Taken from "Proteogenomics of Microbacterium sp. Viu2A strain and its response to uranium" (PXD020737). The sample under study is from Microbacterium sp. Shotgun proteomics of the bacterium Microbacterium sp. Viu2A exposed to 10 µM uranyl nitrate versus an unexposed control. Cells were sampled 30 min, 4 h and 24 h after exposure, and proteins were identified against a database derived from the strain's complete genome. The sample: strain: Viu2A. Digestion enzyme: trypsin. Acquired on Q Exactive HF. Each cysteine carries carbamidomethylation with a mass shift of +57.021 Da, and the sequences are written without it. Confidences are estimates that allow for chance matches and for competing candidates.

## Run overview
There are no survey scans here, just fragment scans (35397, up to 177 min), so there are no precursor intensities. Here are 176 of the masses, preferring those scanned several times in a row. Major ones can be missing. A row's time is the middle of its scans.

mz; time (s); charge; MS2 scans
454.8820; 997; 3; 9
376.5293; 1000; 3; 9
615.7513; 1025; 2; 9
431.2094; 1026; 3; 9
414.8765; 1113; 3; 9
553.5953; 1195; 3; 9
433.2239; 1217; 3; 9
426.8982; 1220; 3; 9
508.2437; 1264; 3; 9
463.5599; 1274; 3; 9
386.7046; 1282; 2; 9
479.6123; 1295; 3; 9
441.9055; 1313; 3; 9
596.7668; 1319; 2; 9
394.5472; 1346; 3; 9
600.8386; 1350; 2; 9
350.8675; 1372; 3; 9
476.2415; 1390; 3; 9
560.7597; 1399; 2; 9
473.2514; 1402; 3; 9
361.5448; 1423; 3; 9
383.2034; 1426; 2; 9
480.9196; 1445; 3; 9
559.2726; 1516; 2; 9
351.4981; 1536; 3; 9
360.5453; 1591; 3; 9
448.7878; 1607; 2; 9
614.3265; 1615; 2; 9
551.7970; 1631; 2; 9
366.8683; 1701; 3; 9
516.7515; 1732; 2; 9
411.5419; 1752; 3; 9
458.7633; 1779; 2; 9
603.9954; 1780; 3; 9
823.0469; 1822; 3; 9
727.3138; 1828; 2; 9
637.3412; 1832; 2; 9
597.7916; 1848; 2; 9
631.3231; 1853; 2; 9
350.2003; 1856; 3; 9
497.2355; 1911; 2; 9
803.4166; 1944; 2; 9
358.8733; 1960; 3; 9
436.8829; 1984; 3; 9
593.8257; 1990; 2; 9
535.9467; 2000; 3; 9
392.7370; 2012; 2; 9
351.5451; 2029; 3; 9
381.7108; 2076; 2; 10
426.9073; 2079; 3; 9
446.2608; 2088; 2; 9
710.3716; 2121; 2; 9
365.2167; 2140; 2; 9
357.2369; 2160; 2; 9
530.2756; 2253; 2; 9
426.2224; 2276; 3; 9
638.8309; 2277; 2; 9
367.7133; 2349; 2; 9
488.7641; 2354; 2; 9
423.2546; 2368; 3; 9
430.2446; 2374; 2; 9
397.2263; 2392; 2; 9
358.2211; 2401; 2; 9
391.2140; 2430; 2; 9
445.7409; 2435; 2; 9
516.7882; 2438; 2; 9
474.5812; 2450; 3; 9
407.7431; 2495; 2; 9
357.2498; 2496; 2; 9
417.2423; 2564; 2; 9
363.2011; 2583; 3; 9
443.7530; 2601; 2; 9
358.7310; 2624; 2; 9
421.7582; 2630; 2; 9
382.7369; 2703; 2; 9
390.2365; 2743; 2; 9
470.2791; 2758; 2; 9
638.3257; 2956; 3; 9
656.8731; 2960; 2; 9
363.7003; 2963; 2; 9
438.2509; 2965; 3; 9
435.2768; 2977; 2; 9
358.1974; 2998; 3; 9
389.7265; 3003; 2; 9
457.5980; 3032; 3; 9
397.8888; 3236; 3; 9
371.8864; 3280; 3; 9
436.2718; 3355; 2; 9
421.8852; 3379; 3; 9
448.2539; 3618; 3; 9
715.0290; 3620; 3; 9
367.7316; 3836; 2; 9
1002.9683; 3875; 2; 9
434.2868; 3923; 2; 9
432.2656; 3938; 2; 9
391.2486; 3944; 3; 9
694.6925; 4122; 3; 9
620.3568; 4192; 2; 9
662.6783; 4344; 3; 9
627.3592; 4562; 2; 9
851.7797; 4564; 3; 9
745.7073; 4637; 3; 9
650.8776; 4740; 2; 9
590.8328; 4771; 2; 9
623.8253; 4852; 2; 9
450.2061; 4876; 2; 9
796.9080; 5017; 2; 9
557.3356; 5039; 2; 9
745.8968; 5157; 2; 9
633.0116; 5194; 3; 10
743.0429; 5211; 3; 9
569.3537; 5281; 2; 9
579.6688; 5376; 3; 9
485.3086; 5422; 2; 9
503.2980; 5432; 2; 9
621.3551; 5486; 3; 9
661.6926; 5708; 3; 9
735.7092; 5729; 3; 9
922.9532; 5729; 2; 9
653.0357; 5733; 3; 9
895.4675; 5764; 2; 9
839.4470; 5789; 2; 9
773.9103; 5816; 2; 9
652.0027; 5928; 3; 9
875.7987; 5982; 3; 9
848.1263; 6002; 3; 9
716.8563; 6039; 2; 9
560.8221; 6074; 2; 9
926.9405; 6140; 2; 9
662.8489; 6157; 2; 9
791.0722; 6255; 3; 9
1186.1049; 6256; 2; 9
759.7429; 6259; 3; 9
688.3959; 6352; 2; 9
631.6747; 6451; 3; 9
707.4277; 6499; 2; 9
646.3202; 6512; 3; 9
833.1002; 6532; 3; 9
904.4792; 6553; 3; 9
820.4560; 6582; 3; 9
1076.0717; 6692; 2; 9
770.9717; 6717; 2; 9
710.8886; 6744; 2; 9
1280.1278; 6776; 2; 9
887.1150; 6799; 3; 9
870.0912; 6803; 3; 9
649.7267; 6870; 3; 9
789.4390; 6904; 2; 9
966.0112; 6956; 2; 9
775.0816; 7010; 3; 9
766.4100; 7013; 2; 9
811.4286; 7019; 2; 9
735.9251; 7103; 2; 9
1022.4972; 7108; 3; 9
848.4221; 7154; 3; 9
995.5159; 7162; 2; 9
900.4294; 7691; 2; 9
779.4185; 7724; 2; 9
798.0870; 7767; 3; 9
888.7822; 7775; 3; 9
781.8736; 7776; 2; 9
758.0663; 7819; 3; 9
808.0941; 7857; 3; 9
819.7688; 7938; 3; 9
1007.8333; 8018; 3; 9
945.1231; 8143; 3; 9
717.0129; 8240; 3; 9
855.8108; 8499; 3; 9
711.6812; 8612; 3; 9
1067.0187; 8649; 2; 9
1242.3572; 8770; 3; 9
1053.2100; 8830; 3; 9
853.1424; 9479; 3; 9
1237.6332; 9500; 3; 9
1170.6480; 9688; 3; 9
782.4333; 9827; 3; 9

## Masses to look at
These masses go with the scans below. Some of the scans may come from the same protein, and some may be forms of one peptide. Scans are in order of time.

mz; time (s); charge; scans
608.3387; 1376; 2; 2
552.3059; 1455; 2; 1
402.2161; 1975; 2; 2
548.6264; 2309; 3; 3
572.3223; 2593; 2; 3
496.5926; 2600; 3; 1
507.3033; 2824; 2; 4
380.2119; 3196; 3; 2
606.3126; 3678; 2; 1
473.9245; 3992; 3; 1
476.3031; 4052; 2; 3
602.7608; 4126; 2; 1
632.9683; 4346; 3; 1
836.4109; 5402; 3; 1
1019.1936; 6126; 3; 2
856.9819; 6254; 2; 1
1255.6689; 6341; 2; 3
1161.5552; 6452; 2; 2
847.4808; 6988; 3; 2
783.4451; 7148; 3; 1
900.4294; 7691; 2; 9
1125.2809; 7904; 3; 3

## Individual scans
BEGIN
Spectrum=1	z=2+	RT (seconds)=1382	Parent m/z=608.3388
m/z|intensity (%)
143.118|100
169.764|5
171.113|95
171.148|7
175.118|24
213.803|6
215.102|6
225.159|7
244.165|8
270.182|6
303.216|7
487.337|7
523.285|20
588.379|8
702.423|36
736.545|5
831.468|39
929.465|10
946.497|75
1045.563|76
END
Putative peptide: AVVDENTAIKR [0.99]
Ion assignments:
m/z 175.118: y1
m/z 303.216: y2
m/z 487.337: y4
m/z 588.379: y5
m/z 702.423: y6
m/z 831.468: y7
m/z 946.497: y8
m/z 1045.563: y9
m/z 523.285: y9++
m/z 171.113: b2
m/z 270.182: b3
m/z 929.465: y8-NH3
m/z 143.118: a2
m/z 215.102: int. VD

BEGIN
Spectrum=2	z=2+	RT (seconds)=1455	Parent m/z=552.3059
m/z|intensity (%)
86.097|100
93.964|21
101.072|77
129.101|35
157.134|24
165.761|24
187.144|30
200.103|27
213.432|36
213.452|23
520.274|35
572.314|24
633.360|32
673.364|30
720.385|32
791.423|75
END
Putative peptide: LAQASLSGGATK [0.90]
Ion assignments:
m/z 520.274: y6
m/z 633.360: y7
m/z 720.385: y8
m/z 791.423: y9
m/z 129.101: y1-H2O
m/z 157.134: a2
m/z 200.103: int. AQ
m/z 86.097: immonium L/I
m/z 101.072: immonium Q

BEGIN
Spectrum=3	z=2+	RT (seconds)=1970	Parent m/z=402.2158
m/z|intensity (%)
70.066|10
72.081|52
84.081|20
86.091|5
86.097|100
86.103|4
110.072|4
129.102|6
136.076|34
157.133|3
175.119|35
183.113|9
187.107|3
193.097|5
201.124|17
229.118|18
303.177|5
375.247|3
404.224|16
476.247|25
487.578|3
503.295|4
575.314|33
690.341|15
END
Putative peptide: LDVETAR [0.95]
Ion assignments:
m/z 175.119: y1
m/z 476.247: y4
m/z 575.314: y5
m/z 690.341: y6
m/z 229.118: b2
m/z 201.124: a2
m/z 72.081: immonium V
m/z 86.097: immonium L/I

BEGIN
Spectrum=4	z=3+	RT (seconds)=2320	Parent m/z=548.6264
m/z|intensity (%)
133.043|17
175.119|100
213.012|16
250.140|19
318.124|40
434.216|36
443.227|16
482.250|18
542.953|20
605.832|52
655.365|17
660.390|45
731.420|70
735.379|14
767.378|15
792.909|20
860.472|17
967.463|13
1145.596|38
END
Putative peptide: REGRPSTEAILVCR [0.99]
Ion assignments:
m/z 175.119: y1
m/z 434.216: y3
m/z 660.390: y5
m/z 731.420: y6
m/z 860.472: y7
m/z 1145.596: y10
m/z 250.140: b4++
m/z 605.832: b11++
m/z 655.365: b12++
m/z 735.379: b13++
m/z 318.124: y2-NH3
m/z 482.250: b4-NH3
m/z 767.378: b7-NH3
m/z 967.463: b9-NH3
m/z 542.953: prec-NH3+++
m/z 133.043: immonium C(cam)

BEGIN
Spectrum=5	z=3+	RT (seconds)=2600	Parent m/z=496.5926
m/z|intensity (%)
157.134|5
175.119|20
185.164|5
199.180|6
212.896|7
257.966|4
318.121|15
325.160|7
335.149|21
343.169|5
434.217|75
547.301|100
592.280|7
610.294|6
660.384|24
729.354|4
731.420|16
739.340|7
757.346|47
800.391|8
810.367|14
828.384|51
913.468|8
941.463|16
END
Against scan 4, this peptide measures about 156.10 Da lighter. The peaks in common include scan 4's y1, y3, y5 and y6.
Putative peptide: EGRPSTEAILVCR [0.99]
Ion assignments:
m/z 175.119: y1
m/z 335.149: y2
m/z 434.217: y3
m/z 547.301: y4
m/z 660.384: y5
m/z 731.420: y6
m/z 343.169: b3
m/z 757.346: b7
m/z 828.384: b8
m/z 941.463: b9
m/z 318.121: y2-NH3
m/z 325.160: b3-H2O
m/z 610.294: b6-H2O
m/z 739.340: b7-H2O
m/z 810.367: b8-H2O
m/z 729.354: a7
m/z 800.391: a8
m/z 913.468: a9

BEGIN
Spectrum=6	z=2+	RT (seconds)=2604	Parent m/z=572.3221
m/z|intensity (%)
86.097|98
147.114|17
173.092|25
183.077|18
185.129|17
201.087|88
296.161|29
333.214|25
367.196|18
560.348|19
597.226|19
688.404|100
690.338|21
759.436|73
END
Putative peptide: EALAAGAAGVVSK [0.99]
Ion assignments:
m/z 147.114: y1
m/z 333.214: y3
m/z 560.348: y6
m/z 688.404: y8
m/z 759.436: y9
m/z 201.087: b2
m/z 183.077: b2-H2O
m/z 296.161: b3-H2O
m/z 367.196: b4-H2O
m/z 173.092: a2
m/z 185.129: int. AL
m/z 86.097: immonium L/I

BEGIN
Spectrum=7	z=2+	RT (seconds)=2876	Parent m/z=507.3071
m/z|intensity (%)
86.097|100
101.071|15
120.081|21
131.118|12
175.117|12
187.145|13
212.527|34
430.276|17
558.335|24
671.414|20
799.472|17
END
Putative peptide: LTQLQAIAR [0.99]
Ion assignments:
m/z 175.117: y1
m/z 430.276: y4
m/z 558.335: y5
m/z 671.414: y6
m/z 799.472: y7
m/z 187.145: a2
m/z 86.097: immonium L/I
m/z 101.071: immonium Q

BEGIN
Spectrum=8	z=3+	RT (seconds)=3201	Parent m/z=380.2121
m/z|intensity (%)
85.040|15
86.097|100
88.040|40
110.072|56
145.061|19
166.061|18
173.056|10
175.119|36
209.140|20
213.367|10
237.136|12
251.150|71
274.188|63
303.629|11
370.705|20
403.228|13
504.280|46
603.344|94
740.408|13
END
Putative peptide: DGLLHVTEVR [0.99]
Ion assignments:
m/z 175.119: y1
m/z 274.188: y2
m/z 403.228: y3
m/z 504.280: y4
m/z 603.344: y5
m/z 740.408: y6
m/z 370.705: y6++
m/z 173.056: b2
m/z 88.040: a1
m/z 145.061: a2
m/z 209.140: int. HV-CO
m/z 237.136: int. HV
m/z 251.150: int. LH
m/z 86.097: immonium L/I
m/z 110.072: immonium H

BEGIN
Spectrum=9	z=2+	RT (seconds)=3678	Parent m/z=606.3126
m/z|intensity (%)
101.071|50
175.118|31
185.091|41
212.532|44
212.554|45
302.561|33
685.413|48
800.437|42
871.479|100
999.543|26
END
Putative peptide: DPQADLFLHR [0.99]
Ion assignments:
m/z 175.118: y1
m/z 685.413: y5
m/z 800.437: y6
m/z 871.479: y7
m/z 999.543: y8
m/z 185.091: a2
m/z 101.071: immonium Q

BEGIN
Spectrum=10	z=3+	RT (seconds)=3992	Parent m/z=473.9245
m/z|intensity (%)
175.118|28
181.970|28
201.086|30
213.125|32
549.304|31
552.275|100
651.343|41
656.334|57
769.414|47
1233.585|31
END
Putative peptide: RLEAEGLVTFER [0.90]
Ion assignments:
m/z 175.118: y1
m/z 552.275: y4
m/z 651.343: y5
m/z 656.334: b6
m/z 769.414: b7
m/z 201.086: int. EA

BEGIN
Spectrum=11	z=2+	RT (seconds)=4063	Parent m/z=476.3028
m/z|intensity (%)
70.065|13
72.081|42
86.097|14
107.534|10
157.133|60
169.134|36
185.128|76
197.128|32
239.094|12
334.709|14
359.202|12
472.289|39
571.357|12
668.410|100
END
Putative peptide: ALVPVLPSR [0.99]
Ion assignments:
m/z 359.202: y3
m/z 472.289: y4
m/z 571.357: y5
m/z 668.410: y6
m/z 334.709: y6++
m/z 185.128: b2
m/z 157.133: a2
m/z 169.134: int. VP-CO
m/z 197.128: int. VP
m/z 70.065: immonium P
m/z 72.081: immonium V
m/z 86.097: immonium L/I

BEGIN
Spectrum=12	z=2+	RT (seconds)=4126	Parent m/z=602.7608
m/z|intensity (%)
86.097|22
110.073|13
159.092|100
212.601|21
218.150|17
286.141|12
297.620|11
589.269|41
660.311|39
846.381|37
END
Putative peptide: DGWWAGADGNR [0.90]
Ion assignments:
m/z 589.269: y6
m/z 660.311: y7
m/z 846.381: y8
m/z 159.092: immonium W

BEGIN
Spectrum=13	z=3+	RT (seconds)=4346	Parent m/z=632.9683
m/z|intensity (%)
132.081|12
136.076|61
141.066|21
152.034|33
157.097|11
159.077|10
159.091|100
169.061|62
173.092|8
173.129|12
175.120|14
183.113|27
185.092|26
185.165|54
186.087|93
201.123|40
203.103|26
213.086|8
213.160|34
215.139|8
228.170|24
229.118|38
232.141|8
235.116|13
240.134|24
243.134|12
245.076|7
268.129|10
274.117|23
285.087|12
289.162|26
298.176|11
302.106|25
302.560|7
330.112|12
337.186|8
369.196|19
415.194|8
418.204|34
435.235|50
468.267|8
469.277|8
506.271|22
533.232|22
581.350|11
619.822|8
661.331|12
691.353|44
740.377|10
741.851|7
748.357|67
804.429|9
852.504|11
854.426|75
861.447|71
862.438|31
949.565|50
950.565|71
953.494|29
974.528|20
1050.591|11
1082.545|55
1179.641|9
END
Putative peptide: IDWDEGVEVGGPHAPYR [0.99]
Ion assignments:
m/z 175.120: y1
m/z 435.235: y3
m/z 506.271: y4
m/z 740.377: y6
m/z 854.426: y8
m/z 953.494: y9
m/z 1082.545: y10
m/z 619.822: y12++
m/z 741.851: y14++
m/z 229.118: b2
m/z 415.194: b3
m/z 418.204: y3-NH3
m/z 201.123: a2
m/z 136.076: immonium Y
m/z 159.091: immonium W
Apparently also in the isolation window: TTIEATVETPGTILVHGR/3 at m/z 632.35, with b2 203.103, y2 232.141, y3 369.196, y4 468.267, y5 581.350, y8 852.504, y11 1179.641

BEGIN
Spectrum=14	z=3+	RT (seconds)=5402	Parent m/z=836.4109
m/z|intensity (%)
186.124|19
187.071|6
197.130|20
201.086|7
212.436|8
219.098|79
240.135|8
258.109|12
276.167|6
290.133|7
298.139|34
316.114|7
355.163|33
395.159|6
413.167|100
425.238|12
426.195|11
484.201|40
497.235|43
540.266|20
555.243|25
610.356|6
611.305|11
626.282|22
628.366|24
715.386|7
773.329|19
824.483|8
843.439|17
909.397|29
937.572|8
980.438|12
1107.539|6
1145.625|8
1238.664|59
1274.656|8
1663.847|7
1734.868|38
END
Putative peptide: GKLSLEPVLDDAPAADAAPAEDAAAE [0.90]
Ion assignments:
m/z 219.098: y2
m/z 290.133: y3
m/z 773.329: y8
m/z 186.124: b2
m/z 628.366: b6
m/z 824.483: b8
m/z 937.572: b9
m/z 1238.664: b12
m/z 1663.847: b17
m/z 1734.868: b18
m/z 201.086: y2-H2O
m/z 610.356: b6-H2O
m/z 240.135: int. APA
m/z 258.109: int. AAD
m/z 298.139: int. PAE
m/z 316.114: int. AED
m/z 355.163: int. DAPA
m/z 413.167: int. PAED
m/z 425.238: int. PVLD
m/z 426.195: int. PAADA
m/z 484.201: int. PAEDA
m/z 497.235: int. PAADAA
m/z 540.266: int. PVLDD
m/z 555.243: int. PAEDAA
m/z 611.305: int. PVLDDA

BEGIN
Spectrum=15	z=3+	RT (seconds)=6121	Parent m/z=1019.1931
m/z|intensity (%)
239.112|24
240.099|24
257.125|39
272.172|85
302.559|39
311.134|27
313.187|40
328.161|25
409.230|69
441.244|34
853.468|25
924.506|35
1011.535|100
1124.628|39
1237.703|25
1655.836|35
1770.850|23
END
Putative peptide: LAQQAQGAVAAYLDGETMLLSATSAGKHPR [0.90]
Ion assignments:
m/z 272.172: y2
m/z 409.230: y3
m/z 853.468: y8
m/z 924.506: y9
m/z 1011.535: y10
m/z 1124.628: y11
m/z 1237.703: y12
m/z 1655.836: y16
m/z 1770.850: y17
m/z 313.187: b3
m/z 441.244: b4
m/z 257.125: int. QQ
m/z 328.161: int. AQQ

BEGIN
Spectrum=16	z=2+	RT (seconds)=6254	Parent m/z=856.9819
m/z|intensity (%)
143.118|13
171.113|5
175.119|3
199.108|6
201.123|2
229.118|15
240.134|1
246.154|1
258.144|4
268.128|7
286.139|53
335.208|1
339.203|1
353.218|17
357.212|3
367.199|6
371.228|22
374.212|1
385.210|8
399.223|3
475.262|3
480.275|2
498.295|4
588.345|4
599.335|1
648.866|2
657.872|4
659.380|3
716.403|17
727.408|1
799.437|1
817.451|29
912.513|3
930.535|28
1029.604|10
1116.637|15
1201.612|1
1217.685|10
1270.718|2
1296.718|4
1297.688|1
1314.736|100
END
Putative peptide: LDGIPTSVLTGALTQAR [0.99]
Ion assignments:
m/z 175.119: y1
m/z 246.154: y2
m/z 374.212: y3
m/z 475.262: y4
m/z 588.345: y5
m/z 659.380: y6
m/z 716.403: y7
m/z 817.451: y8
m/z 930.535: y9
m/z 1029.604: y10
m/z 1116.637: y11
m/z 1217.685: y12
m/z 1314.736: y13
m/z 657.872: y13++
m/z 229.118: b2
m/z 286.139: b3
m/z 399.223: b4
m/z 799.437: y8-H2O
m/z 1296.718: y13-H2O
m/z 648.866: y13-H2O++
m/z 268.128: b3-H2O
m/z 201.123: a2
m/z 258.144: a3
m/z 371.228: a4
m/z 143.118: int. GI-CO
m/z 171.113: int. GI
m/z 199.108: int. PT
m/z 385.210: int. PTSV
m/z 498.295: int. PTSVL
m/z 599.335: int. PTSVLT

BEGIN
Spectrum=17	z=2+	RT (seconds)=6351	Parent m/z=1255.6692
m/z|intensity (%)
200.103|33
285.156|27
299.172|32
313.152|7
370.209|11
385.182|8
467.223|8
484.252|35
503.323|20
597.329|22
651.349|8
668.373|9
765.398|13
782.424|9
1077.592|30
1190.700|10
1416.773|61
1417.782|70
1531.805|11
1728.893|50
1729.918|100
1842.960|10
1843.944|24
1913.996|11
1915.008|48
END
Putative peptide: AQVNAIANPTNPEIGEQFLGTVVK [0.90]
Ion assignments:
m/z 503.323: y5
m/z 1077.592: y10
m/z 1416.773: y13
m/z 1842.960: y17
m/z 1913.996: y18
m/z 200.103: b2
m/z 299.172: b3
m/z 484.252: b5
m/z 597.329: b6
m/z 668.373: b7
m/z 782.424: b8
m/z 467.223: b5-NH3
m/z 651.349: b7-NH3
m/z 765.398: b8-NH3
m/z 285.156: int. VNA
m/z 313.152: int. NPT
m/z 370.209: int. NAIA
m/z 1417.782: y13 isotope

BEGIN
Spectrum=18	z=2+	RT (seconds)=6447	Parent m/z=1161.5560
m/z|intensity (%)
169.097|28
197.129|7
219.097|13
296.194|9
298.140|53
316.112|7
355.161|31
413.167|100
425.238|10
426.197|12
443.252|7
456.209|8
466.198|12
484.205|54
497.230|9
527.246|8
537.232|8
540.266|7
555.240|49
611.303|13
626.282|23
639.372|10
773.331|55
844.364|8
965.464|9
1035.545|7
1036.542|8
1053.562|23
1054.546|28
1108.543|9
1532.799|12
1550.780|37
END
Relative to scan 14, the neutral mass is about 185.11 Da lighter. Shared peaks include that scan's y2 and y8. Shifted by that mass: scan 14's b6 to 443.252 (b4 here), b8 to 639.372 (b6 here), b12 to 1053.562 (b10 here).
Putative peptide: LSLEPVLDDAPAADAAPAEDAAAE [0.90]
Ion assignments:
m/z 219.097: y2
m/z 773.331: y8
m/z 844.364: y9
m/z 443.252: b4
m/z 639.372: b6
m/z 1053.562: b10
m/z 296.194: b3-H2O
m/z 425.238: b4-H2O
m/z 1035.545: b10-H2O
m/z 298.140: int. PAE
m/z 316.112: int. AED
m/z 355.161: int. DAPA
m/z 413.167: int. PAED
m/z 426.197: int. PAADA
m/z 484.205: int. PAEDA
m/z 540.266: int. PVLDD
m/z 555.240: int. PAEDAA
m/z 611.303: int. PVLDDA
m/z 1036.542: b10-H2O isotope

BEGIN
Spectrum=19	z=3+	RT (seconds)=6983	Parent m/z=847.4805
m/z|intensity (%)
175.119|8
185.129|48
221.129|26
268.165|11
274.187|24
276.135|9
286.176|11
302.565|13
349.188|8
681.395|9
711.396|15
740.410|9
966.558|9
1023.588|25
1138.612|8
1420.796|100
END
Compared with scan 8, the neutral mass is about 1401.81 Da heavier. The peaks in common include that scan's y1, y2 and y6.
Putative peptide: IATFGAFVSLLPGKDGLLHVTEVR [0.90]
Ion assignments:
m/z 175.119: y1
m/z 274.187: y2
m/z 740.410: y6
m/z 966.558: y8
m/z 1023.588: y9
m/z 1138.612: y10
m/z 1420.796: y13
m/z 185.129: b2
m/z 286.176: b3
m/z 268.165: b3-H2O
m/z 276.135: int. FGA

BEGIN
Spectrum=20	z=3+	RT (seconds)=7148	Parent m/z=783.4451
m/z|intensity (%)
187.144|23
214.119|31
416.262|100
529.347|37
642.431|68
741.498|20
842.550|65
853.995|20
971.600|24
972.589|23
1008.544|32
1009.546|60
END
Putative peptide: AAAVLLGHTLDDQAETVLLGLAR selected as M+1 [0.90]
Ion assignments:
m/z 416.262: y4
m/z 529.347: y5
m/z 642.431: y6
m/z 741.498: y7
m/z 842.550: y8
m/z 971.600: y9
m/z 214.119: b3
m/z 1009.546: y19-NH3++

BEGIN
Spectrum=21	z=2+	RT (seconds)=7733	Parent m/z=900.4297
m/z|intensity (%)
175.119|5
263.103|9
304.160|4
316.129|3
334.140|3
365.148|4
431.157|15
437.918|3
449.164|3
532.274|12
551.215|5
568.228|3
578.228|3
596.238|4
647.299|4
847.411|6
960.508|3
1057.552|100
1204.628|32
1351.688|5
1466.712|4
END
Putative peptide: EGFDFFPLTVDVEER [0.99]
Ion assignments:
m/z 175.119: y1
m/z 304.160: y2
m/z 532.274: y4
m/z 647.299: y5
m/z 847.411: y7
m/z 960.508: y8
m/z 1057.552: y9
m/z 1204.628: y10
m/z 1351.688: y11
m/z 1466.712: y12
m/z 334.140: b3
m/z 449.164: b4
m/z 596.238: b5
m/z 316.129: b3-H2O
m/z 431.157: b4-H2O
m/z 578.228: b5-H2O
m/z 263.103: int. FD

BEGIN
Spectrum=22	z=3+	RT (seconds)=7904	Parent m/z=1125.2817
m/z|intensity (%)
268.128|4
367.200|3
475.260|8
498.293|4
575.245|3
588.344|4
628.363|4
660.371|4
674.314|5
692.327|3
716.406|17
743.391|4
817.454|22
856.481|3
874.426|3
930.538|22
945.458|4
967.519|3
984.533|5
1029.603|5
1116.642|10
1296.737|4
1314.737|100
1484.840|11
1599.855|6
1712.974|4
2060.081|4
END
Relative to scan 16, this peptide measures about 1660.87 Da heavier. Recurring here: that scan's y4, y5, y7, y8, y9, y10, y11 and y13. Moved by the same mass: scan 16's b4 to 2060.081 (b20 here).
Putative peptide: VAGTSEFVTAIQLDTKLDGIPTSVLTGALTQAR [0.90]
Ion assignments:
m/z 475.260: y4
m/z 588.344: y5
m/z 716.406: y7
m/z 817.454: y8
m/z 930.538: y9
m/z 1029.603: y10
m/z 1116.642: y11
m/z 1314.737: y13
m/z 1484.840: y15
m/z 1599.855: y16
m/z 1712.974: y17
m/z 692.327: b7
m/z 2060.081: b20
m/z 1296.737: y13-H2O
m/z 674.314: b7-H2O
m/z 874.426: b9-H2O
m/z 945.458: b10-H2O
m/z 498.293: int. PTSVL

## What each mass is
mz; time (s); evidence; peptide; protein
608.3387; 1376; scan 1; AVVDENTAIKR; prpB
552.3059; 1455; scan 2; LAQASLSGGATK; DNA 3'-5' helicase (A0AAD3X5Q3)
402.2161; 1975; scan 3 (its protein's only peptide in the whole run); LDVETAR; ATP-binding protein (A0ACD4B6Y7) (rests on one peptide)
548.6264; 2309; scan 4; REGRPSTEAILVCR; pnp
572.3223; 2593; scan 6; EALAAGAAGVVSK; Response regulator (A0AAJ6ASL8)
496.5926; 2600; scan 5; EGRPSTEAILVCR; pnp
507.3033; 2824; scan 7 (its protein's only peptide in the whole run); LTQLQAIAR; HTH cro/C1-type domain-containing protein (A0A4Y4B4X3) (rests on one peptide)
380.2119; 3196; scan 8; DGLLHVTEVR; pnp
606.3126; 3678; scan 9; DPQADLFLHR; gltX
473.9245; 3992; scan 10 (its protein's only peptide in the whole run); RLEAEGLVTFER; GntR family transcriptional regulator (A0AAD3X1N3) (rests on one peptide)
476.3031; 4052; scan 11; ALVPVLPSR; pnp
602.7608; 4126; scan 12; DGWWAGADGNR; Colicin import membrane protein (A0A4Y4B7Y1)
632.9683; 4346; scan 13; IDWDEGVEVGGPHAPYR; gltX
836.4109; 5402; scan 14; GKLSLEPVLDDAPAADAAPAEDAAAE; pnp
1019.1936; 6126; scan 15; LAQQAQGAVAAYLDGETMLLSATSAGKHPR; pnp
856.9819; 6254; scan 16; LDGIPTSVLTGALTQAR; pnp
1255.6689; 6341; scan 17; AQVNAIANPTNPEIGEQFLGTVVK; pnp
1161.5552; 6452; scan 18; LSLEPVLDDAPAADAAPAEDAAAE; pnp
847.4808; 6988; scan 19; IATFGAFVSLLPGKDGLLHVTEVR; pnp
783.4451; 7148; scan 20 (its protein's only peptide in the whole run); AAAVLLGHTLDDQAETVLLGLAR selected as M+1; tilS (rests on one peptide)
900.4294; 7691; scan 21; EGFDFFPLTVDVEER; pnp
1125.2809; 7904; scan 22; VAGTSEFVTAIQLDTKLDGIPTSVLTGALTQAR; pnp

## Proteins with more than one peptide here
- Scans 4, 5, 8, 11, 14, 15, 16, 17, 18, 19, 21 and 22: 12 peptides of Polyribonucleotide nucleotidyltransferase (pnp, A0A4Y4B6L8, Microbacterium maritypicum). These scans cover residues 30-74, 88-101, 451-459, 540-572, 654-701 and 733-758 of its 758 residues.
- Scans 9 and 13: 2 peptides of Glutamate--tRNA ligase (gltX, A0A4Y4B246, Microbacterium maritypicum). These scans cover residues 79-95 and 272-281 of its 501 residues.